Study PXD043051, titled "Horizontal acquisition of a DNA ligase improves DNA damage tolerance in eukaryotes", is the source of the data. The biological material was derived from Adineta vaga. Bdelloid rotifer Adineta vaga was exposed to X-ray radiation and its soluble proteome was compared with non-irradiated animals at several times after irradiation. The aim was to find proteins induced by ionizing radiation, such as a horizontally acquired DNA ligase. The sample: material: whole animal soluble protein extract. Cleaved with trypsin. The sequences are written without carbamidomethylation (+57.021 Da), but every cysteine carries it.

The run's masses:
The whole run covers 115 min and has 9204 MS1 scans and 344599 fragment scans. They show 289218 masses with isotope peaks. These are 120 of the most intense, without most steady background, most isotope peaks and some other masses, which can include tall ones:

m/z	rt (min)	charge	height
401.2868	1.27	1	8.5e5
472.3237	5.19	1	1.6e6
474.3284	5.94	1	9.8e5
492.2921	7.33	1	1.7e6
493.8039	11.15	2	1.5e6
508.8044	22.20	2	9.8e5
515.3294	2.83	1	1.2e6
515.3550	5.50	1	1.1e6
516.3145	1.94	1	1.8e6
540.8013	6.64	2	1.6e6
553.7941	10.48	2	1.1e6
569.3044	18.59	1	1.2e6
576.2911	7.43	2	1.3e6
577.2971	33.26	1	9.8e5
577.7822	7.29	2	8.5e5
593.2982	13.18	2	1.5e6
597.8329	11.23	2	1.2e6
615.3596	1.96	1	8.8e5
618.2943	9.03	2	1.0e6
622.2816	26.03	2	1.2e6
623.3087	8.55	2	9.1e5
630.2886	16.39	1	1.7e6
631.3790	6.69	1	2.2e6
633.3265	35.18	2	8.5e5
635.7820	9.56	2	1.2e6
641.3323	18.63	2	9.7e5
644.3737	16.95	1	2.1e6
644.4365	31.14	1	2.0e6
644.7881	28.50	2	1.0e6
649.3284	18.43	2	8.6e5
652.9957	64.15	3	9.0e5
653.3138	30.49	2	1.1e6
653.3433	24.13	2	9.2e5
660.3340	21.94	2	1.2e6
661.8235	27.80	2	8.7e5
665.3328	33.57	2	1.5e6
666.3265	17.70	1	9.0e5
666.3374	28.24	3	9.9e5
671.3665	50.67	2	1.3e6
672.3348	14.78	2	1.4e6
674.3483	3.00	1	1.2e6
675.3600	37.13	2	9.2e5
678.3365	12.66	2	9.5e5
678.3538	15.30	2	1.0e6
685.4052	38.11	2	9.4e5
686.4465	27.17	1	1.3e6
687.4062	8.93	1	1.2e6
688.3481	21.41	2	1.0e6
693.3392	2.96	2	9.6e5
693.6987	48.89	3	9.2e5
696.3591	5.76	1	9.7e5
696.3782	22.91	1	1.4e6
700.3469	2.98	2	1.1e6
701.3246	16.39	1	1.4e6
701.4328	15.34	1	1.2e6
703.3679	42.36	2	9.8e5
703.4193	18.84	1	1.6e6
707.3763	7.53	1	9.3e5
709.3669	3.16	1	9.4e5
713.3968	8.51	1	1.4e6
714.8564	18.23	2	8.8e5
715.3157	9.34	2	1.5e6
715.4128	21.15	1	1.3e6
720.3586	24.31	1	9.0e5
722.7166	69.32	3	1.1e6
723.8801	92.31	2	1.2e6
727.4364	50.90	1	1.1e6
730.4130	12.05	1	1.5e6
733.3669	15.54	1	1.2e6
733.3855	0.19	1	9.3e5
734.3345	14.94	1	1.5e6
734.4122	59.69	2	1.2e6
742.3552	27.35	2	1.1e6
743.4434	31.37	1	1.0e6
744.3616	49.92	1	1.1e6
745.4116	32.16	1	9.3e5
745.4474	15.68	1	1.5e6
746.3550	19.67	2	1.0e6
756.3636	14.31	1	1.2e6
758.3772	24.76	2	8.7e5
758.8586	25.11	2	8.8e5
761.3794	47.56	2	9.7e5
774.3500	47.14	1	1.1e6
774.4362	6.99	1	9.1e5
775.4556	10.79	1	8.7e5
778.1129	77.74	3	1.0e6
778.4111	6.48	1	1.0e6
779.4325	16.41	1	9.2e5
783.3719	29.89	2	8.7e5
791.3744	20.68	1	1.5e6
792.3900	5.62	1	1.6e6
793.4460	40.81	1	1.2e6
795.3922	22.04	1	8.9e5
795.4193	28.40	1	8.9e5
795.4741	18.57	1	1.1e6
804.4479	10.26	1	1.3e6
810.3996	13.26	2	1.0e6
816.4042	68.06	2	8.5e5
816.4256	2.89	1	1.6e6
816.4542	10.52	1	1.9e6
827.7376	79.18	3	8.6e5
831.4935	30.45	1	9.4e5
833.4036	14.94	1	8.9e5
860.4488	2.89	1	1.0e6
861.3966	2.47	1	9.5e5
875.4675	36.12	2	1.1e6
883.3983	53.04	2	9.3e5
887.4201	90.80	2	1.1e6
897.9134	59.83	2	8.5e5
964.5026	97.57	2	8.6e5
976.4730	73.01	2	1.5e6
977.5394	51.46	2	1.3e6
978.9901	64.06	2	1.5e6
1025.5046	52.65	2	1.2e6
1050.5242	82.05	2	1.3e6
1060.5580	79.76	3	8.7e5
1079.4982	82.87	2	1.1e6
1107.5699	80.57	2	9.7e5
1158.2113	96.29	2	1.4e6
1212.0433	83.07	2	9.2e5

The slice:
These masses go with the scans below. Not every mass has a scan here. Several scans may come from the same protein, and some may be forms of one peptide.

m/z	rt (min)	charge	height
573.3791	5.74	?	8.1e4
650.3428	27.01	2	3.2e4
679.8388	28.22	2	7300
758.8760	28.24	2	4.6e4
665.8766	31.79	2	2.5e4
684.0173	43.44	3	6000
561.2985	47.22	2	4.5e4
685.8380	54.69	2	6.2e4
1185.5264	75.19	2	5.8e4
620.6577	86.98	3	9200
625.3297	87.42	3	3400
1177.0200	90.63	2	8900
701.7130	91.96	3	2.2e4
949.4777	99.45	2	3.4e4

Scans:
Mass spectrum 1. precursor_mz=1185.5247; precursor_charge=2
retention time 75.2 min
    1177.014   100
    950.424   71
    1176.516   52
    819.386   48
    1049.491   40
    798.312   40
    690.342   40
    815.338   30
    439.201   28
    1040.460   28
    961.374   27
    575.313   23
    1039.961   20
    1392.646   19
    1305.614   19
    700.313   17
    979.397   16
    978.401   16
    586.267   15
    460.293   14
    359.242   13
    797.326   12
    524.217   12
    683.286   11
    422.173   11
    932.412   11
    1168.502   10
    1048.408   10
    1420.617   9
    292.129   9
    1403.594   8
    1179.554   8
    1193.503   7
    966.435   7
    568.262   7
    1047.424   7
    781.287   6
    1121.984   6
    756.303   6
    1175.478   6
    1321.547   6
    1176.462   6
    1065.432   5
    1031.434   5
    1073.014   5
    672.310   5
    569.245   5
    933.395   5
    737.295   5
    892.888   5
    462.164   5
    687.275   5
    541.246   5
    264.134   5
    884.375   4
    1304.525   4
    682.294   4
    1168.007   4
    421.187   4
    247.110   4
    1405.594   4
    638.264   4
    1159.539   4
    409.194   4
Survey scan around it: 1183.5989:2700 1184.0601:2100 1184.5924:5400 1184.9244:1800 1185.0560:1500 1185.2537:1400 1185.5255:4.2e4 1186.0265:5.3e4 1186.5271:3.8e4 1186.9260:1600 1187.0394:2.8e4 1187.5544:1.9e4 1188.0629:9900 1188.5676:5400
Best hit: QYFFNDYSQQVMEDDTLAR (confident)
Annotation:
    1177.014   100 <prec-NH3++>
    950.424   71 <y8>
    1176.516   52 <prec-H2O++>
    819.386   48 <y7>
    1049.491   40 <y9>
    798.312   40 <b6-NH3>
    690.342   40 <y6>
    815.338   30 <b6>
    439.201   28 <b3>
    1040.460   28 <y17++ isotope>
    961.374   27 <b7-NH3>
    575.313   23 <y5>
    1039.961   20 <y17++>
    1392.646   19 <y12>
    1305.614   19 <y11>
    700.313   17 <b5>
    979.397   16 <b7 isotope>
    978.401   16 <b7>
    586.267   15 <b4>
    460.293   14 <y4>
    359.242   13 <y3>
    797.326   12 <b6-H2O>
    524.217   12 <FFND internal>
    683.286   11 <b5-NH3>
    422.173   11 <b3-NH3>
    932.412   11 <y8-H2O>
    1168.502   10 <unassigned>
    1048.408   10 <b8-NH3>
    1420.617   9 <b11>
    292.129   9 <b2>
    1403.594   8 <b11-NH3>
    1179.554   8 <unassigned>
    1193.503   7 <b9>
    966.435   7 <y16++>
    568.262   7 <b4-H2O>
    1047.424   7 <b8-H2O>
    781.287   6 <unassigned>
    1121.984   6 <unassigned>
    756.303   6 <unassigned>
    1175.478   6 <b9-H2O>
    1321.547   6 <b10>
    1176.462   6 <b9-NH3>
    1065.432   5 <b8>
    1031.434   5 <y17-NH3++>
    1073.014   5 <unassigned>
    672.310   5 <a5>
    569.245   5 <b4-NH3>
    933.395   5 <y8-NH3>
    737.295   5 <unassigned>
    892.888   5 <y15++>
    462.164   5 <unassigned>
    687.275   5 <unassigned>
    541.246   5 <unassigned>
    264.134   5 <a2>
    884.375   4 <y15-NH3++>
    1304.525   4 <b10-NH3>
    682.294   4 <b5-H2O>
    1168.007   4 <unassigned>
    421.187   4 <b3-H2O>
    247.110   4 <unassigned>
    1405.594   4 <unassigned>
    638.264   4 <unassigned>
    1159.539   4 <y10-H2O>
    409.194   4 <unassigned>

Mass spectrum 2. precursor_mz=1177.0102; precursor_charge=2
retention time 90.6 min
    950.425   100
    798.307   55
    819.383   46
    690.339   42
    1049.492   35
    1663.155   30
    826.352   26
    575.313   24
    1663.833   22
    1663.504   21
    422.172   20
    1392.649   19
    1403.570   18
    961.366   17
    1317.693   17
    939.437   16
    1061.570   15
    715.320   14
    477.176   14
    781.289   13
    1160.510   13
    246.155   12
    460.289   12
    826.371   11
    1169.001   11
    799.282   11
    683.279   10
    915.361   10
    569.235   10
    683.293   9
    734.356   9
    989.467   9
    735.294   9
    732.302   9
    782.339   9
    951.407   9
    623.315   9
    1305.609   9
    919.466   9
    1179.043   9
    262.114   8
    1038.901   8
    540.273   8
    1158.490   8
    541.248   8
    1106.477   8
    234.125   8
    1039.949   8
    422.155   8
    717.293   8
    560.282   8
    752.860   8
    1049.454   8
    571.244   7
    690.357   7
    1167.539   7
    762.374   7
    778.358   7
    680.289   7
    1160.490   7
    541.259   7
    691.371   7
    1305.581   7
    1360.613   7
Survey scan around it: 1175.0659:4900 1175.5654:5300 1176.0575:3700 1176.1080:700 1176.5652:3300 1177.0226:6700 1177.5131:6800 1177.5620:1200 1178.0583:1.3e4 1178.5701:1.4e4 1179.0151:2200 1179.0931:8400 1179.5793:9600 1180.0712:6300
Compared with scan 1, this peptide measures about 17.03 Da lighter. Shared peaks include that scan's y5, y6, y7, y8, y9, y11, y12 and y17++. Shifted by that mass: scan 1's b3 to 422.17, b4 to 569.24, b5 to 683.28, b6 to 798.31, b7 to 961.37.
Best hit: [-17.0265]-QYFFNDYSQQVMEDDTLAR (confident)
Annotation:
    950.425   100 <y8>
    798.307   55 <b6>
    819.383   46 <y7>
    690.339   42 <y6>
    1049.492   35 <y9>
    1663.155   30 <unassigned>
    826.352   26 <unassigned>
    575.313   24 <y5>
    1663.833   22 <unassigned>
    1663.504   21 <unassigned>
    422.172   20 <b3>
    1392.649   19 <y12>
    1403.570   18 <b11>
    961.366   17 <b7>
    1317.693   17 <unassigned>
    939.437   16 <unassigned>
    1061.570   15 <unassigned>
    715.320   14 <unassigned>
    477.176   14 <unassigned>
    781.289   13 <b6-NH3>
    1160.510   13 <y10-NH3>
    246.155   12 <y2>
    460.289   12 <y4>
    826.371   11 <unassigned>
    1169.001   11 <unassigned>
    799.282   11 <unassigned>
    683.279   10 <b5>
    915.361   10 <unassigned>
    569.235   10 <b4>
    683.293   9 <unassigned>
    734.356   9 <unassigned>
    989.467   9 <unassigned>
    735.294   9 <unassigned>
    732.302   9 <unassigned>
    782.339   9 <unassigned>
    951.407   9 <unassigned>
    623.315   9 <unassigned>
    1305.609   9 <y11>
    919.466   9 <unassigned>
    1179.043   9 <unassigned>
    262.114   8 <unassigned>
    1038.901   8 <unassigned>
    540.273   8 <unassigned>
    1158.490   8 <unassigned>
    541.248   8 <unassigned>
    1106.477   8 <unassigned>
    234.125   8 <unassigned>
    1039.949   8 <y17++>
    422.155   8 <unassigned>
    717.293   8 <unassigned>
    560.282   8 <unassigned>
    752.860   8 <unassigned>
    1049.454   8 <unassigned>
    571.244   7 <unassigned>
    690.357   7 <unassigned>
    1167.539   7 <unassigned>
    762.374   7 <unassigned>
    778.358   7 <y13++>
    680.289   7 <unassigned>
    1160.490   7 <unassigned>
    541.259   7 <unassigned>
    691.371   7 <unassigned>
    1305.581   7 <unassigned>
    1360.613   7 <unassigned>

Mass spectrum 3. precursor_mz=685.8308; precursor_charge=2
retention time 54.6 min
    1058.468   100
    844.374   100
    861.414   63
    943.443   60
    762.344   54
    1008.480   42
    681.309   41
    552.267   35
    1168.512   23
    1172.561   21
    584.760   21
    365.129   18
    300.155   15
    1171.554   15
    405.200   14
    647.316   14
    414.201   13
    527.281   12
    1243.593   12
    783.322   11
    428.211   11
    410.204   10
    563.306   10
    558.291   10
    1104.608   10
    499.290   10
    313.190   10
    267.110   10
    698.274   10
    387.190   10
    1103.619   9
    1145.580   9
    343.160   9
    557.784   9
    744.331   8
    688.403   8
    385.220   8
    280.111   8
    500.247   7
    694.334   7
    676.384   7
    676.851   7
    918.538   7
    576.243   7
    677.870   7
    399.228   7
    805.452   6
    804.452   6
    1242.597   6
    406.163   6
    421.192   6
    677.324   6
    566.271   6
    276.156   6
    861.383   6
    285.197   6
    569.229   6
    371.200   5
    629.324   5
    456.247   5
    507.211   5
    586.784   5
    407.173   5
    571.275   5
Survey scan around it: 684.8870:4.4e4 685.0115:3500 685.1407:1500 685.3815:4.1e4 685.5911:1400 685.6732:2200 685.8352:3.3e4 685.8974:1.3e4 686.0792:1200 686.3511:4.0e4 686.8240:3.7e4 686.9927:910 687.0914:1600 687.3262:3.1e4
Best hit: unidentified

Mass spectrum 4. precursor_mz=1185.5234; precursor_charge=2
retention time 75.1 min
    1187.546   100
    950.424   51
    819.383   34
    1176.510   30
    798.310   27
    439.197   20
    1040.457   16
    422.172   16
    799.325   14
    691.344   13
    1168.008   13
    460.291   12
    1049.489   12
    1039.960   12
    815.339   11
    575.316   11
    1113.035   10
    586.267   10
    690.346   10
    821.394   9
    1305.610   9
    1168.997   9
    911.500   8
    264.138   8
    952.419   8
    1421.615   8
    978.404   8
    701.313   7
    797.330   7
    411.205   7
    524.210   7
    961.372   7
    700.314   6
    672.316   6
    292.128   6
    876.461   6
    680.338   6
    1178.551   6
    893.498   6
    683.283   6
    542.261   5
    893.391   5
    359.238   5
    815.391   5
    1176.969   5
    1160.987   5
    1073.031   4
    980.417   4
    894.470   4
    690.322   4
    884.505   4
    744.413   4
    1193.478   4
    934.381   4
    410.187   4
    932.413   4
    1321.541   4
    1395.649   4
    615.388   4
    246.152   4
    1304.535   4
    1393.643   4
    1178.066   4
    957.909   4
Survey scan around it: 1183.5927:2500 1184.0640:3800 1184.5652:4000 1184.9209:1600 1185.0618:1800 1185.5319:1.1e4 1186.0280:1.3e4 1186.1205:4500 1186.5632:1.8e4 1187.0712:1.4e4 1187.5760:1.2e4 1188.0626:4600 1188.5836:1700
Same precursor as scan 1 and at about the same time. Recurring here: that scan's y4, y5, y6, y7, y8, y9, y11 and y17++.
Best hit: QYFFNDYSQQVMEDDTLAR (confident)
Annotation:
    1187.546   100 <unassigned>
    950.424   51 <y8>
    819.383   34 <y7>
    1176.510   30 <prec-H2O++>
    798.310   27 <b6-NH3>
    439.197   20 <b3>
    1040.457   16 <y17++ isotope>
    422.172   16 <b3-NH3>
    799.325   14 <unassigned>
    691.344   13 <unassigned>
    1168.008   13 <unassigned>
    460.291   12 <y4>
    1049.489   12 <y9>
    1039.960   12 <y17++>
    815.339   11 <b6>
    575.316   11 <y5>
    1113.035   10 <unassigned>
    586.267   10 <b4>
    690.346   10 <y6>
    821.394   9 <unassigned>
    1305.610   9 <y11>
    1168.997   9 <unassigned>
    911.500   8 <unassigned>
    264.138   8 <a2>
    952.419   8 <unassigned>
    1421.615   8 <unassigned>
    978.404   8 <b7>
    701.313   7 <unassigned>
    797.330   7 <b6-H2O>
    411.205   7 <a3>
    524.210   7 <FFND internal>
    961.372   7 <b7-NH3>
    700.314   6 <b5>
    672.316   6 <a5>
    292.128   6 <b2>
    876.461   6 <unassigned>
    680.338   6 <unassigned>
    1178.551   6 <unassigned>
    893.498   6 <unassigned>
    683.283   6 <b5-NH3>
    542.261   5 <unassigned>
    893.391   5 <unassigned>
    359.238   5 <y3>
    815.391   5 <unassigned>
    1176.969   5 <unassigned>
    1160.987   5 <unassigned>
    1073.031   4 <unassigned>
    980.417   4 <unassigned>
    894.470   4 <unassigned>
    690.322   4 <unassigned>
    884.505   4 <unassigned>
    744.413   4 <unassigned>
    1193.478   4 <b9>
    934.381   4 <unassigned>
    410.187   4 <unassigned>
    932.413   4 <y8-H2O>
    1321.541   4 <b10>
    1395.649   4 <unassigned>
    615.388   4 <unassigned>
    246.152   4 <y2>
    1304.535   4 <b10-NH3>
    1393.643   4 <unassigned>
    1178.066   4 <unassigned>
    957.909   4 <y16-NH3++>

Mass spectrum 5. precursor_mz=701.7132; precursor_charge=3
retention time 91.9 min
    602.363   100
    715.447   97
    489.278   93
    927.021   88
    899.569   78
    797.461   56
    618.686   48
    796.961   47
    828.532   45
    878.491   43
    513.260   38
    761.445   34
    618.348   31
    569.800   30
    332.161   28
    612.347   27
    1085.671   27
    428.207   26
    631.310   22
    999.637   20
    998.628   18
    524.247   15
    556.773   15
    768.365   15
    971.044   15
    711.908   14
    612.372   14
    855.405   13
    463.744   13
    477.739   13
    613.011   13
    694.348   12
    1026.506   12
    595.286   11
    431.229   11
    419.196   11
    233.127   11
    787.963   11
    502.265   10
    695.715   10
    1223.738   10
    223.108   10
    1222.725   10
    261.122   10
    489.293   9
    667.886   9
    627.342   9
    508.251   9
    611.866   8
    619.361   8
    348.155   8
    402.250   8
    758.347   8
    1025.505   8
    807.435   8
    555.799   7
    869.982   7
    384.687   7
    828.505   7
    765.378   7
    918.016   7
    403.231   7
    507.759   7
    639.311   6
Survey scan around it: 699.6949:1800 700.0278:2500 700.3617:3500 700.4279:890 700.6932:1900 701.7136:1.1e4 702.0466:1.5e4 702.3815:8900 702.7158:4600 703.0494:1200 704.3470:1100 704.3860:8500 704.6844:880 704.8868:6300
Best hit: YSPYAVAEHSVALLLSLNR (confident)
Annotation:
    602.363   100 <y5>
    715.447   97 <y6>
    489.278   93 <y4>
    927.021   88 <y17++>
    899.569   78 <y8>
    797.461   56 <y15++ isotope>
    618.686   48 <y17+++ isotope>
    796.961   47 <y15++>
    828.532   45 <y7>
    878.491   43 <y16++>
    513.260   38 <unassigned>
    761.445   34 <y14++>
    618.348   31 <y17+++>
    569.800   30 <unassigned>
    332.161   28 <PYA internal>
    612.347   27 <unassigned>
    1085.671   27 <y10>
    428.207   26 <unassigned>
    631.310   22 <PYAVAE internal>
    999.637   20 <y9 isotope>
    998.628   18 <y9>
    524.247   15 <unassigned>
    556.773   15 <unassigned>
    768.365   15 <unassigned>
    971.044   15 <unassigned>
    711.908   14 <y13++>
    612.372   14 <unassigned>
    855.405   13 <unassigned>
    463.744   13 <unassigned>
    477.739   13 <unassigned>
    613.011   13 <unassigned>
    694.348   12 <unassigned>
    1026.506   12 <unassigned>
    595.286   11 <unassigned>
    431.229   11 <PYAV internal>
    419.196   11 <SPYA internal>
    233.127   11 <PY-CO internal>
    787.963   11 <y15-H2O++>
    502.265   10 <PYAVA internal>
    695.715   10 <prec-H2O+++>
    1223.738   10 <y11 isotope>
    223.108   10 <a2>
    1222.725   10 <y11>
    261.122   10 <PY internal>
    489.293   9 <unassigned>
    667.886   9 <unassigned>
    627.342   9 <unassigned>
    508.251   9 <unassigned>
    611.866   8 <y11++>
    619.361   8 <unassigned>
    348.155   8 <b3>
    402.250   8 <y3>
    758.347   8 <unassigned>
    1025.505   8 <unassigned>
    807.435   8 <unassigned>
    555.799   7 <unassigned>
    869.982   7 <y16-NH3++>
    384.687   7 <unassigned>
    828.505   7 <unassigned>
    765.378   7 <unassigned>
    918.016   7 <y17-H2O++>
    403.231   7 <unassigned>
    507.759   7 <unassigned>
    639.311   6 <unassigned>

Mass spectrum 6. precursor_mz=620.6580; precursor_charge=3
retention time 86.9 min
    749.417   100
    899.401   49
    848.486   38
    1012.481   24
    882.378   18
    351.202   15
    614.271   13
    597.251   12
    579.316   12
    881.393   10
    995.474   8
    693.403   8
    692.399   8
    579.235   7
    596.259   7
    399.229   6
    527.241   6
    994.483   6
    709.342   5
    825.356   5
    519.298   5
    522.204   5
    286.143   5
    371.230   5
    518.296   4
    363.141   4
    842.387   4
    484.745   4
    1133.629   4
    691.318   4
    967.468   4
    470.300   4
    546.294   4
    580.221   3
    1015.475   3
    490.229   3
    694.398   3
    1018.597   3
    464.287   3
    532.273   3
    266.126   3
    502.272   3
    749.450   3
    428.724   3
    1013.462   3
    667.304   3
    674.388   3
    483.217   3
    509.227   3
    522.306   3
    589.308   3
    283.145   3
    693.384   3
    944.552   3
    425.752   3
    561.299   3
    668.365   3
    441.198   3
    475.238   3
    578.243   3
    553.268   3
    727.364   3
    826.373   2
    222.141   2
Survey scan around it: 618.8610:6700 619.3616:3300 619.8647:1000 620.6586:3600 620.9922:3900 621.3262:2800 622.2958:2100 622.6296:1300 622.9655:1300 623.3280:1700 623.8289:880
Best hit: QHNFSLDGLVGIDLFGK (confident)
Annotation:
    749.417   100 <y7>
    899.401   49 <b8>
    848.486   38 <y8>
    1012.481   24 <b9>
    882.378   18 <b8-NH3>
    351.202   15 <y3>
    614.271   13 <b5>
    597.251   12 <b5-NH3>
    579.316   12 <y5>
    881.393   10 <b8-H2O>
    995.474   8 <b9-NH3>
    693.403   8 <unassigned>
    692.399   8 <y6>
    579.235   7 <unassigned>
    596.259   7 <b5-H2O>
    399.229   6 <unassigned>
    527.241   6 <b4>
    994.483   6 <b9-H2O>
    709.342   5 <b6-H2O>
    825.356   5 <b7-NH3>
    519.298   5 <unassigned>
    522.204   5 <unassigned>
    286.143   5 <LDG internal>
    371.230   5 <unassigned>
    518.296   4 <unassigned>
    363.141   4 <b3-NH3>
    842.387   4 <b7>
    484.745   4 <unassigned>
    1133.629   4 <y11>
    691.318   4 <unassigned>
    967.468   4 <unassigned>
    470.300   4 <unassigned>
    546.294   4 <unassigned>
    580.221   3 <unassigned>
    1015.475   3 <unassigned>
    490.229   3 <unassigned>
    694.398   3 <unassigned>
    1018.597   3 <y10>
    464.287   3 <y4>
    532.273   3 <unassigned>
    266.126   3 <b2>
    502.272   3 <unassigned>
    749.450   3 <unassigned>
    428.724   3 <unassigned>
    1013.462   3 <unassigned>
    667.304   3 <unassigned>
    674.388   3 <y6-H2O>
    483.217   3 <unassigned>
    509.227   3 <b4-H2O>
    522.306   3 <unassigned>
    589.308   3 <unassigned>
    283.145   3 <unassigned>
    693.384   3 <unassigned>
    944.552   3 <y9-NH3>
    425.752   3 <unassigned>
    561.299   3 <y5-H2O>
    668.365   3 <unassigned>
    441.198   3 <b8-H2O++>
    475.238   3 <unassigned>
    578.243   3 <unassigned>
    553.268   3 <unassigned>
    727.364   3 <b6>
    826.373   2 <unassigned>
    222.141   2 <unassigned>

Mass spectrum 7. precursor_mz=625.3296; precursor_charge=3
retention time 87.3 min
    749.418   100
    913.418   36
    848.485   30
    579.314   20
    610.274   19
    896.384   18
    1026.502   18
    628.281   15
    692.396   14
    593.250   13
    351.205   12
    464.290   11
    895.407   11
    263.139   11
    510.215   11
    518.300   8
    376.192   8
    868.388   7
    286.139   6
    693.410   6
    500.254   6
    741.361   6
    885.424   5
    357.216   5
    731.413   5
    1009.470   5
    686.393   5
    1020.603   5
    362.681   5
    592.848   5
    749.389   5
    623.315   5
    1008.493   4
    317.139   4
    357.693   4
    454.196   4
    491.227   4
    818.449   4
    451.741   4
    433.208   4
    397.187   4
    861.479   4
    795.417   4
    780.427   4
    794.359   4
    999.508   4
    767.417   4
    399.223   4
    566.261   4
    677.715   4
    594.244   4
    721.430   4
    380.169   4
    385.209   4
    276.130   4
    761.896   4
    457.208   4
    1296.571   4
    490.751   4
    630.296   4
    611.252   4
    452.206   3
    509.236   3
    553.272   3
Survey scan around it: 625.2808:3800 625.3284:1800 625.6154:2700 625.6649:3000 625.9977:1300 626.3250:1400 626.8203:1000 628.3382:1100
Best hit: QHNFTLDGLVGIDLFGK (confident)
Annotation:
    749.418   100 <y7>
    913.418   36 <b8>
    848.485   30 <y8>
    579.314   20 <y5>
    610.274   19 <b5-H2O>
    896.384   18 <b8-NH3>
    1026.502   18 <b9>
    628.281   15 <b5>
    692.396   14 <y6>
    593.250   13 <unassigned>
    351.205   12 <y3>
    464.290   11 <y4>
    895.407   11 <b8-H2O>
    263.139   11 <unassigned>
    510.215   11 <b4-NH3>
    518.300   8 <unassigned>
    376.192   8 <unassigned>
    868.388   7 <unassigned>
    286.139   6 <LDG internal>
    693.410   6 <unassigned>
    500.254   6 <unassigned>
    741.361   6 <b6>
    885.424   5 <a8>
    357.216   5 <unassigned>
    731.413   5 <y7-H2O>
    1009.470   5 <b9-NH3>
    686.393   5 <unassigned>
    1020.603   5 <unassigned>
    362.681   5 <b6-NH3++>
    592.848   5 <unassigned>
    749.389   5 <unassigned>
    623.315   5 <unassigned>
    1008.493   4 <b9-H2O>
    317.139   4 <unassigned>
    357.693   4 <unassigned>
    454.196   4 <unassigned>
    491.227   4 <unassigned>
    818.449   4 <unassigned>
    451.741   4 <unassigned>
    433.208   4 <DLFG internal>
    397.187   4 <unassigned>
    861.479   4 <unassigned>
    795.417   4 <unassigned>
    780.427   4 <unassigned>
    794.359   4 <unassigned>
    999.508   4 <unassigned>
    767.417   4 <unassigned>
    399.223   4 <LDGL internal>
    566.261   4 <unassigned>
    677.715   4 <unassigned>
    594.244   4 <unassigned>
    721.430   4 <unassigned>
    380.169   4 <b3>
    385.209   4 <DGLV internal>
    276.130   4 <unassigned>
    761.896   4 <unassigned>
    457.208   4 <b8++>
    1296.571   4 <unassigned>
    490.751   4 <unassigned>
    630.296   4 <unassigned>
    611.252   4 <b5-NH3>
    452.206   3 <unassigned>
    509.236   3 <unassigned>
    553.272   3 <unassigned>

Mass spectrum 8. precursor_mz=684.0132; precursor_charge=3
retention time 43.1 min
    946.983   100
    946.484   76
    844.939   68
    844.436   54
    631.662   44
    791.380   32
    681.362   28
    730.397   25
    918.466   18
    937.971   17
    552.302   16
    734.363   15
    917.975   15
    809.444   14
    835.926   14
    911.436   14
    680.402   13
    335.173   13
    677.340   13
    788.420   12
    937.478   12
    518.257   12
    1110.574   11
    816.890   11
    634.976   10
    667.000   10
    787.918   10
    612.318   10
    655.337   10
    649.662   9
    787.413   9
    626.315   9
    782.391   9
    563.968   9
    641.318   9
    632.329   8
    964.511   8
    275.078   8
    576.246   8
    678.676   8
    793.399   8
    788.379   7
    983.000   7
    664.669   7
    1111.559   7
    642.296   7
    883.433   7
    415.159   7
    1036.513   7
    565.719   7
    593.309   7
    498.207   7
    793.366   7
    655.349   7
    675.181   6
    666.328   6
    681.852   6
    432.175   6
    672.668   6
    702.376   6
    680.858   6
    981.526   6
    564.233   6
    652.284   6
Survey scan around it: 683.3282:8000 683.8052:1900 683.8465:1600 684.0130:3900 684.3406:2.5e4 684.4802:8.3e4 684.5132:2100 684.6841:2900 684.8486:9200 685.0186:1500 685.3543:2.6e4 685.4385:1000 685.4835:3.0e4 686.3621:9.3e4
Best hit: no peptide assigned

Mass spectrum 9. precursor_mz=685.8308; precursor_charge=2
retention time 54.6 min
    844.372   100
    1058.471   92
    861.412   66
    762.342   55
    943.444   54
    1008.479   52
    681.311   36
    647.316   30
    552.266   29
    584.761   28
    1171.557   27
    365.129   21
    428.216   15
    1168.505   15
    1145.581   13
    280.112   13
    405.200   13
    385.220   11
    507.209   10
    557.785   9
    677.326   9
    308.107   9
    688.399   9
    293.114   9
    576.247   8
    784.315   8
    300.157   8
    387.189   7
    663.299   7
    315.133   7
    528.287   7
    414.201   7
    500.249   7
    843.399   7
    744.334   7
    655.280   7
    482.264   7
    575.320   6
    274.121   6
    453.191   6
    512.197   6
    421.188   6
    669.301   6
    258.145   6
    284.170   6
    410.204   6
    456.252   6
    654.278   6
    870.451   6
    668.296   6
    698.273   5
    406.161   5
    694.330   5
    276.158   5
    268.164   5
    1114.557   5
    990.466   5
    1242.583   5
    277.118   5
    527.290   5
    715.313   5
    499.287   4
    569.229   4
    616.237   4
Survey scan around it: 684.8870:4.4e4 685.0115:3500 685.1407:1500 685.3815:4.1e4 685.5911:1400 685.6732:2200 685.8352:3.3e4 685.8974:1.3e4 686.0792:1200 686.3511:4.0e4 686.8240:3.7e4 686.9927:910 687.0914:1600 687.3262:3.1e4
Best hit: unassigned

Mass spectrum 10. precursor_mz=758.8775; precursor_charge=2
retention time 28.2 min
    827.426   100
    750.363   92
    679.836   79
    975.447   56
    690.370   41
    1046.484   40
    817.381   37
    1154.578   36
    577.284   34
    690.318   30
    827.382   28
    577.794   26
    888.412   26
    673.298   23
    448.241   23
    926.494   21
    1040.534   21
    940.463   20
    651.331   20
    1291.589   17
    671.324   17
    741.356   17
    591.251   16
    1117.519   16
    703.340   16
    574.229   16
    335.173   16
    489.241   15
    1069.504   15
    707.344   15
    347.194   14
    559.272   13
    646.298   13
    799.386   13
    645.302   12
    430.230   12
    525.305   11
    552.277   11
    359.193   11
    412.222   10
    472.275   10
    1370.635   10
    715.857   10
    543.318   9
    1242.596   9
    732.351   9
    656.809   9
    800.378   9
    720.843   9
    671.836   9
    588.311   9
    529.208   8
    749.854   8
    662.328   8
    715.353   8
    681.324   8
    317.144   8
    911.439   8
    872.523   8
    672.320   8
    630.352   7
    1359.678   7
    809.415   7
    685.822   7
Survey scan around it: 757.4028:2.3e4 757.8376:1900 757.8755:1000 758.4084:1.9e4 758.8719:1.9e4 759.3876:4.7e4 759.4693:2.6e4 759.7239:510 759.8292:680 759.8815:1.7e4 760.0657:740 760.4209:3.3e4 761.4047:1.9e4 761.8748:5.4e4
Best hit: SAGFNNVHLETAEK (confident)
Annotation:
    827.426   100 <y7>
    750.363   92 <prec-NH3++>
    679.836   79 <y12++>
    975.447   56 <unassigned>
    690.370   41 <y6>
    1046.484   40 <unassigned>
    817.381   37 <unassigned>
    1154.578   36 <y10>
    577.284   34 <y5>
    690.318   30 <b7>
    827.382   28 <b8>
    577.794   26 <y10++>
    888.412   26 <unassigned>
    673.298   23 <b7-NH3>
    448.241   23 <y4>
    926.494   21 <y8>
    1040.534   21 <y9>
    940.463   20 <b9>
    651.331   20 <y11++>
    1291.589   17 <unassigned>
    671.324   17 <y12-NH3++>
    741.356   17 <unassigned>
    591.251   16 <b6>
    1117.519   16 <unassigned>
    703.340   16 <unassigned>
    574.229   16 <b6-NH3>
    335.173   16 <unassigned>
    489.241   15 <unassigned>
    1069.504   15 <b10>
    707.344   15 <unassigned>
    347.194   14 <y3>
    559.272   13 <y5-H2O>
    646.298   13 <unassigned>
    799.386   13 <a8>
    645.302   12 <unassigned>
    430.230   12 <y4-H2O>
    525.305   11 <unassigned>
    552.277   11 <unassigned>
    359.193   11 <unassigned>
    412.222   10 <unassigned>
    472.275   10 <unassigned>
    1370.635   10 <b13>
    715.857   10 <y13++ isotope>
    543.318   9 <unassigned>
    1242.596   9 <unassigned>
    732.351   9 <unassigned>
    656.809   9 <unassigned>
    800.378   9 <unassigned>
    720.843   9 <unassigned>
    671.836   9 <unassigned>
    588.311   9 <unassigned>
    529.208   8 <unassigned>
    749.854   8 <unassigned>
    662.328   8 <a7>
    715.353   8 <y13++>
    681.324   8 <unassigned>
    317.144   8 <unassigned>
    911.439   8 <unassigned>
    872.523   8 <unassigned>
    672.320   8 <unassigned>
    630.352   7 <unassigned>
    1359.678   7 <unassigned>
    809.415   7 <y7-H2O>
    685.822   7 <b13++>
Looks chimeric with: LLSSAASANDVNEAR (2+, m/z 759.38): 472.28: b5; 489.24: y4; 543.32: b6; 588.31: y5; 703.34: y6; 817.38: y7; 888.41: y8; 975.45: y9; 1046.48: y10; 1117.52: y11; 1291.59: y13

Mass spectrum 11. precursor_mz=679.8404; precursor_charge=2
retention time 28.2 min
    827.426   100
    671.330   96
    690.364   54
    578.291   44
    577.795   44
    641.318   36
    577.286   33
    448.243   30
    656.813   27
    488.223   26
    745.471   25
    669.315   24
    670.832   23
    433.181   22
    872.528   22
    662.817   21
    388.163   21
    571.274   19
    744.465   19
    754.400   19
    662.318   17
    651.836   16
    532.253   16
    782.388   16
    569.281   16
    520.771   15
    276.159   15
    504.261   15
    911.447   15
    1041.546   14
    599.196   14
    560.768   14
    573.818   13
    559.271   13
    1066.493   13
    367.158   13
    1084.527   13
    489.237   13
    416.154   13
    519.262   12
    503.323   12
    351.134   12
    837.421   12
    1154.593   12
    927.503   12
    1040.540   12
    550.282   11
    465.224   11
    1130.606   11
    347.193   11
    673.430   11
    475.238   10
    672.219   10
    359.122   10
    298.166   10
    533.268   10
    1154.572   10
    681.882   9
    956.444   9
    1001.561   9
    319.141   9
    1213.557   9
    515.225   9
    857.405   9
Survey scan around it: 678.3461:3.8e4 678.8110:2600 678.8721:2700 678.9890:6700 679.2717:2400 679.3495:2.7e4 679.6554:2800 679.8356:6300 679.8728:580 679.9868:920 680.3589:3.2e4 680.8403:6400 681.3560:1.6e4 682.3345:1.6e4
Relative to scan 10, the neutral mass is about 158.07 Da lighter. The two peak together, so the shorter may have broken off the longer in the ion source. Recurring here: that scan's y3, y4, y5, y6, y7, y9, y10 and y10++. Shifted by that mass: scan 10's b6 to 433.18 (b4 here), b7 to 532.25 (b5 here), b8 to 669.32 (b6 here), b9 to 782.39 (b7 here), b10 to 911.45 (b8 here).
Best hit: GFNNVHLETAEK (confident)
Annotation:
    827.426   100 <y7>
    671.330   96 <prec-NH3++>
    690.364   54 <y6>
    578.291   44 <unassigned>
    577.795   44 <y10++>
    641.318   36 <a6>
    577.286   33 <y5>
    448.243   30 <y4>
    656.813   27 <unassigned>
    488.223   26 <unassigned>
    745.471   25 <unassigned>
    669.315   24 <b6>
    670.832   23 <prec-H2O++>
    433.181   22 <b4>
    872.528   22 <unassigned>
    662.817   21 <unassigned>
    388.163   21 <unassigned>
    571.274   19 <unassigned>
    744.465   19 <unassigned>
    754.400   19 <a7>
    662.318   17 <unassigned>
    651.836   16 <unassigned>
    532.253   16 <b5>
    782.388   16 <b7>
    569.281   16 <y10-NH3++>
    520.771   15 <y9++>
    276.159   15 <y2>
    504.261   15 <a5>
    911.447   15 <b8>
    1041.546   14 <y9 isotope>
    599.196   14 <unassigned>
    560.768   14 <unassigned>
    573.818   13 <unassigned>
    559.271   13 <y5-H2O>
    1066.493   13 <b10-NH3>
    367.158   13 <unassigned>
    1084.527   13 <unassigned>
    489.237   13 <unassigned>
    416.154   13 <b4-NH3>
    519.262   12 <unassigned>
    503.323   12 <unassigned>
    351.134   12 <unassigned>
    837.421   12 <unassigned>
    1154.593   12 <unassigned>
    927.503   12 <unassigned>
    1040.540   12 <y9>
    550.282   11 <unassigned>
    465.224   11 <NNVH internal>
    1130.606   11 <unassigned>
    347.193   11 <y3>
    673.430   11 <unassigned>
    475.238   10 <unassigned>
    672.219   10 <unassigned>
    359.122   10 <unassigned>
    298.166   10 <unassigned>
    533.268   10 <b10-H2O++>
    1154.572   10 <y10>
    681.882   9 <unassigned>
    956.444   9 <unassigned>
    1001.561   9 <unassigned>
    319.141   9 <b3>
    1213.557   9 <unassigned>
    515.225   9 <b5-NH3>
    857.405   9 <unassigned>

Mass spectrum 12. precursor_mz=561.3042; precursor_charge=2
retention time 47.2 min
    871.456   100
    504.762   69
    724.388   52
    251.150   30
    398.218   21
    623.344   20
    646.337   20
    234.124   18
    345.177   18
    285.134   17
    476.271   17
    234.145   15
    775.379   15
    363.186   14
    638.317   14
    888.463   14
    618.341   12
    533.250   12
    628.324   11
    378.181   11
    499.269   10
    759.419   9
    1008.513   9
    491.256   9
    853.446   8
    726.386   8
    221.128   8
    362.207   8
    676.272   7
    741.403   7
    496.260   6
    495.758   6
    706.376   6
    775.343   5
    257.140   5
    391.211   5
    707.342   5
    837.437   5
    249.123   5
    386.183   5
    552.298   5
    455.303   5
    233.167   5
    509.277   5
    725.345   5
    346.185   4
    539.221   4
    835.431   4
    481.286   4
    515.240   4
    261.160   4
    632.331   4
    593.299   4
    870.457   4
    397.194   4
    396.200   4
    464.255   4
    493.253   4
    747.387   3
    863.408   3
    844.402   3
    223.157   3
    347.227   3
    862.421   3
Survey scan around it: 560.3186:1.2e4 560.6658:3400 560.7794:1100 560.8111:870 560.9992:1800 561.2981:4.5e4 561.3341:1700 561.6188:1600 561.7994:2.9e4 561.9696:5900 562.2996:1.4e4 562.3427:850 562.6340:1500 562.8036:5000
Best hit: LHFTFLESK (confident)
Annotation:
    871.456   100 <y7>
    504.762   69 <y8++>
    724.388   52 <y6>
    251.150   30 <b2>
    398.218   21 <b3>
    623.344   20 <y5>
    646.337   20 <b5>
    234.124   18 <unassigned>
    345.177   18 <y3-H2O>
    285.134   17 <HF internal>
    476.271   17 <y4>
    234.145   15 <y2>
    775.379   15 <unassigned>
    363.186   14 <y3>
    638.317   14 <unassigned>
    888.463   14 <b7>
    618.341   12 <a5>
    533.250   12 <HFTF internal>
    628.324   11 <b5-H2O>
    378.181   11 <unassigned>
    499.269   10 <b4>
    759.419   9 <b6>
    1008.513   9 <y8>
    491.256   9 <unassigned>
    853.446   8 <y7-H2O>
    726.386   8 <unassigned>
    221.128   8 <FT-CO internal>
    362.207   8 <TFL internal>
    676.272   7 <unassigned>
    741.403   7 <b6-H2O>
    496.260   6 <y8-H2O++ isotope>
    495.758   6 <y8-H2O++>
    706.376   6 <y6-H2O>
    775.343   5 <unassigned>
    257.140   5 <HF-CO internal>
    391.211   5 <unassigned>
    707.342   5 <unassigned>
    837.437   5 <unassigned>
    249.123   5 <FT internal>
    386.183   5 <HFT internal>
    552.298   5 <prec-H2O++>
    455.303   5 <unassigned>
    233.167   5 <FL-CO internal>
    509.277   5 <FTFL internal>
    725.345   5 <unassigned>
    346.185   4 <unassigned>
    539.221   4 <unassigned>
    835.431   4 <unassigned>
    481.286   4 <unassigned>
    515.240   4 <unassigned>
    261.160   4 <FL internal>
    632.331   4 <unassigned>
    593.299   4 <unassigned>
    870.457   4 <b7-H2O>
    397.194   4 <unassigned>
    396.200   4 <unassigned>
    464.255   4 <unassigned>
    493.253   4 <unassigned>
    747.387   3 <unassigned>
    863.408   3 <unassigned>
    844.402   3 <unassigned>
    223.157   3 <a2>
    347.227   3 <unassigned>
    862.421   3 <unassigned>

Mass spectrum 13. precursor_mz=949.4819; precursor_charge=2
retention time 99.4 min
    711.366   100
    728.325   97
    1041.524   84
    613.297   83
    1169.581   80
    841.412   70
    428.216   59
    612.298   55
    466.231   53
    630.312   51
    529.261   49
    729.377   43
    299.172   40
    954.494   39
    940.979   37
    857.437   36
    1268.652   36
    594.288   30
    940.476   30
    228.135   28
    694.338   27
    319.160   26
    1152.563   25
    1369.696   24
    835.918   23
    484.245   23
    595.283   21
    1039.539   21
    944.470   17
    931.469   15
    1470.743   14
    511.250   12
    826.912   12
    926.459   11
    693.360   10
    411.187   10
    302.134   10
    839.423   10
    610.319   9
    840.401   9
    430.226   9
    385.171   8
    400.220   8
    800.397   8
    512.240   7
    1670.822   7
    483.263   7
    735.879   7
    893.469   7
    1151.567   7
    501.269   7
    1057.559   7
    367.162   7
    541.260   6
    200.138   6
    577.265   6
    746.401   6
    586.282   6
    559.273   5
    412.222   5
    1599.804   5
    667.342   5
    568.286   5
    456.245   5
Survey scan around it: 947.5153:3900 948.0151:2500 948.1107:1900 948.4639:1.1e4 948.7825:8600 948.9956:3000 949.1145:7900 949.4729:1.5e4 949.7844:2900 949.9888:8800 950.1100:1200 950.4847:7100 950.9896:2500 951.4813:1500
Best hit: NIAETTVQSLLDFFDGK (confident)
Annotation:
    711.366   100 <b7-H2O>
    728.325   97 <y6>
    1041.524   84 <y9>
    613.297   83 <y5>
    1169.581   80 <y10>
    841.412   70 <y7>
    428.216   59 <b4>
    612.298   55 <b6-H2O>
    466.231   53 <y4>
    630.312   51 <b6>
    529.261   49 <b5>
    729.377   43 <b7>
    299.172   40 <b3>
    954.494   39 <y8>
    940.979   37 <prec-NH3++>
    857.437   36 <b8>
    1268.652   36 <y11>
    594.288   30 <unassigned>
    940.476   30 <prec-H2O++>
    228.135   28 <b2>
    694.338   27 <unassigned>
    319.160   26 <y3>
    1152.563   25 <y10-NH3>
    1369.696   24 <y12>
    835.918   23 <y15++>
    484.245   23 <unassigned>
    595.283   21 <y5-H2O>
    1039.539   21 <b10-H2O>
    944.470   17 <b9>
    931.469   15 <unassigned>
    1470.743   14 <y13>
    511.250   12 <b5-H2O>
    826.912   12 <y15-H2O++>
    926.459   11 <b9-H2O>
    693.360   10 <unassigned>
    411.187   10 <b4-NH3>
    302.134   10 <y3-NH3>
    839.423   10 <b8-H2O>
    610.319   9 <unassigned>
    840.401   9 <b8-NH3>
    430.226   9 <unassigned>
    385.171   8 <unassigned>
    400.220   8 <a4>
    800.397   8 <y14++>
    512.240   7 <b5-NH3>
    1670.822   7 <y15>
    483.263   7 <unassigned>
    735.879   7 <y13++>
    893.469   7 <unassigned>
    1151.567   7 <y10-H2O>
    501.269   7 <a5>
    1057.559   7 <b10>
    367.162   7 <unassigned>
    541.260   6 <unassigned>
    200.138   6 <a2>
    577.265   6 <unassigned>
    746.401   6 <unassigned>
    586.282   6 <unassigned>
    559.273   5 <unassigned>
    412.222   5 <unassigned>
    1599.804   5 <y14>
    667.342   5 <unassigned>
    568.286   5 <unassigned>
    456.245   5 <unassigned>

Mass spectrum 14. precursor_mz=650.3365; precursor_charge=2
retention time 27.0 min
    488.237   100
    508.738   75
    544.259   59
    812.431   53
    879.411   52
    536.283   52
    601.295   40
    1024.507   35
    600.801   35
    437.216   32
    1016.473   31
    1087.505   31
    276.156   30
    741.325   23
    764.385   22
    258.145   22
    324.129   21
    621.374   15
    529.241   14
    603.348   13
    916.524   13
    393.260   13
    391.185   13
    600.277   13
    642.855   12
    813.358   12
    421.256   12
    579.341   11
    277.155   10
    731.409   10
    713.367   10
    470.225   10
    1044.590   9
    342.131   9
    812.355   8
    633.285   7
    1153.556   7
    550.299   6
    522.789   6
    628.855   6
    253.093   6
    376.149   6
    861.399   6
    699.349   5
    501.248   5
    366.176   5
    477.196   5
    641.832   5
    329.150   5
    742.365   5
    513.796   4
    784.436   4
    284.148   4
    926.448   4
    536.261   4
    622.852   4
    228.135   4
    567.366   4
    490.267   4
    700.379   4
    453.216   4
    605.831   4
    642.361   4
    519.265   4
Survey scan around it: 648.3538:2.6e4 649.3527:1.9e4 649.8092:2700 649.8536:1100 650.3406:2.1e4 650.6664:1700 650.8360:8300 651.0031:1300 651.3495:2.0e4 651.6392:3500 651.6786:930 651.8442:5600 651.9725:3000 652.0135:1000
Best hit: VLAHDIYPDEK (confident)
Annotation:
    488.237   100 <y4>
    508.738   75 <y8++>
    544.259   59 <y9++>
    812.431   53 <b7>
    879.411   52 <y7>
    536.283   52 <b5>
    601.295   40 <unassigned>
    1024.507   35 <b9>
    600.801   35 <y10++>
    437.216   32 <LAHD internal>
    1016.473   31 <y8>
    1087.505   31 <y9>
    276.156   30 <y2>
    741.325   23 <unassigned>
    764.385   22 <y6>
    258.145   22 <y2-H2O>
    324.129   21 <AHD internal>
    621.374   15 <unassigned>
    529.241   14 <HDIY internal>
    603.348   13 <unassigned>
    916.524   13 <unassigned>
    393.260   13 <a4>
    391.185   13 <y3>
    600.277   13 <unassigned>
    642.855   12 <unassigned>
    813.358   12 <unassigned>
    421.256   12 <b4>
    579.341   11 <unassigned>
    277.155   10 <IY internal>
    731.409   10 <unassigned>
    713.367   10 <unassigned>
    470.225   10 <y4-H2O>
    1044.590   9 <unassigned>
    342.131   9 <PDE internal>
    812.355   8 <unassigned>
    633.285   7 <y5-H2O>
    1153.556   7 <b10>
    550.299   6 <unassigned>
    522.789   6 <unassigned>
    628.855   6 <unassigned>
    253.093   6 <HD internal>
    376.149   6 <YPD internal>
    861.399   6 <y7-H2O>
    699.349   5 <unassigned>
    501.248   5 <unassigned>
    366.176   5 <HDI internal>
    477.196   5 <unassigned>
    641.832   5 <unassigned>
    329.150   5 <unassigned>
    742.365   5 <unassigned>
    513.796   4 <unassigned>
    784.436   4 <a7>
    284.148   4 <unassigned>
    926.448   4 <unassigned>
    536.261   4 <unassigned>
    622.852   4 <unassigned>
    228.135   4 <unassigned>
    567.366   4 <unassigned>
    490.267   4 <unassigned>
    700.379   4 <unassigned>
    453.216   4 <unassigned>
    605.831   4 <unassigned>
    642.361   4 <unassigned>
    519.265   4 <unassigned>

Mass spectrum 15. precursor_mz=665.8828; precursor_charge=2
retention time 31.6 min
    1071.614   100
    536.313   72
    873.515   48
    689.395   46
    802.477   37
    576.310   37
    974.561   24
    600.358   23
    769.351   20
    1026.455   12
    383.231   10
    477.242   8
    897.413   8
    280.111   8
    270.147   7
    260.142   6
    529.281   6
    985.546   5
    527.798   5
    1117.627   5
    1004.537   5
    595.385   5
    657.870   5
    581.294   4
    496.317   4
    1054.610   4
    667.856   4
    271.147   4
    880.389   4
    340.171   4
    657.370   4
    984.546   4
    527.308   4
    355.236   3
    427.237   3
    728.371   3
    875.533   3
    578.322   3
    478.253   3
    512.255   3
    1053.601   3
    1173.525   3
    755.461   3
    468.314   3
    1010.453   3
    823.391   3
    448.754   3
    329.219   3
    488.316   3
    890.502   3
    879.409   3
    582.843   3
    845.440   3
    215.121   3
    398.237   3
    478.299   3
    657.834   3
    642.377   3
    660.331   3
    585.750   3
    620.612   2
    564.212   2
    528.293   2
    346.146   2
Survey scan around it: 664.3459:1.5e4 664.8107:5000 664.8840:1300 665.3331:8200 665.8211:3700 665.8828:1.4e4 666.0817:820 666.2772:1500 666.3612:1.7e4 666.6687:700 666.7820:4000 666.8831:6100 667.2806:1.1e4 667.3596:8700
Best hit: MKPTALLVNTSR (confident)
Annotation:
    1071.614   100 <y10>
    536.313   72 <y10++>
    873.515   48 <y8>
    689.395   46 <y6>
    802.477   37 <y7>
    576.310   37 <y5>
    974.561   24 <y9>
    600.358   23 <y11++>
    769.351   20 <unassigned>
    1026.455   12 <unassigned>
    383.231   10 <PTAL internal>
    477.242   8 <y4>
    897.413   8 <unassigned>
    280.111   8 <unassigned>
    270.147   7 <PTA internal>
    260.142   6 <b2>
    529.281   6 <b5>
    985.546   5 <unassigned>
    527.798   5 <y10-NH3++>
    1117.627   5 <unassigned>
    1004.537   5 <unassigned>
    595.385   5 <PTALLV internal>
    657.870   5 <prec-NH3++ isotope>
    581.294   4 <unassigned>
    496.317   4 <unassigned>
    1054.610   4 <y10-H2O isotope>
    667.856   4 <unassigned>
    271.147   4 <unassigned>
    880.389   4 <unassigned>
    340.171   4 <b3-NH3>
    657.370   4 <prec-NH3++>
    984.546   4 <unassigned>
    527.308   4 <y10-H2O++>
    355.236   3 <unassigned>
    427.237   3 <unassigned>
    728.371   3 <unassigned>
    875.533   3 <unassigned>
    578.322   3 <unassigned>
    478.253   3 <unassigned>
    512.255   3 <b5-NH3>
    1053.601   3 <y10-H2O>
    1173.525   3 <unassigned>
    755.461   3 <unassigned>
    468.314   3 <unassigned>
    1010.453   3 <unassigned>
    823.391   3 <unassigned>
    448.754   3 <unassigned>
    329.219   3 <unassigned>
    488.316   3 <unassigned>
    890.502   3 <unassigned>
    879.409   3 <unassigned>
    582.843   3 <unassigned>
    845.440   3 <unassigned>
    215.121   3 <unassigned>
    398.237   3 <KPTA internal>
    478.299   3 <unassigned>
    657.834   3 <unassigned>
    642.377   3 <unassigned>
    660.331   3 <unassigned>
    585.750   3 <unassigned>
    620.612   2 <unassigned>
    564.212   2 <unassigned>
    528.293   2 <unassigned>
    346.146   2 <unassigned>

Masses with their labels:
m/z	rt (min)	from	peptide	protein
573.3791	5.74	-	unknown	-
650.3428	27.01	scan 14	VLAHDIYPDEK	a variant or close relative of D-lactate dehydrogenase (A0A813RQ22)
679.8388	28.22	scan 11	GFNNVHLETAEK	D-lactate dehydrogenase (A0A813RQ22)
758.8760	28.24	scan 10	SAGFNNVHLETAEK	D-lactate dehydrogenase (A0A813RQ22)
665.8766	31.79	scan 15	MKPTALLVNTSR	a variant or close relative of D-lactate dehydrogenase (A0A813RQ22)
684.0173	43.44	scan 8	unknown	-
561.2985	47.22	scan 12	LHFTFLESK	a variant or close relative of D-lactate dehydrogenase (A0A813RQ22)
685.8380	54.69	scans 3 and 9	unknown	-
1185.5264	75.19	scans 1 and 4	QYFFNDYSQQVMEDDTLAR	a variant or close relative of D-lactate dehydrogenase (A0A813RQ22)
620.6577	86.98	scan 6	QHNFSLDGLVGIDLFGK	a variant or close relative of D-lactate dehydrogenase (A0A813RQ22)
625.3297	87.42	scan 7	QHNFTLDGLVGIDLFGK	a variant or close relative of D-lactate dehydrogenase (A0A813RQ22)
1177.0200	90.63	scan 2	[-17.0265]-QYFFNDYSQQVMEDDTLAR	a variant or close relative of D-lactate dehydrogenase (A0A813RQ22)
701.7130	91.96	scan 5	YSPYAVAEHSVALLLSLNR	D-lactate dehydrogenase (A0A813RQ22)
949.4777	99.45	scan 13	NIAETTVQSLLDFFDGK	a variant or close relative of D-lactate dehydrogenase (A0A813RQ22)

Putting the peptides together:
- Scans 1, 2, 4, 5, 6, 7, 10, 11, 12, 13, 14 and 15: 10 peptides of D-lactate dehydrogenase (IZO911_LOCUS5984, A0A813RQ22, Adineta steineri) or of its close relatives.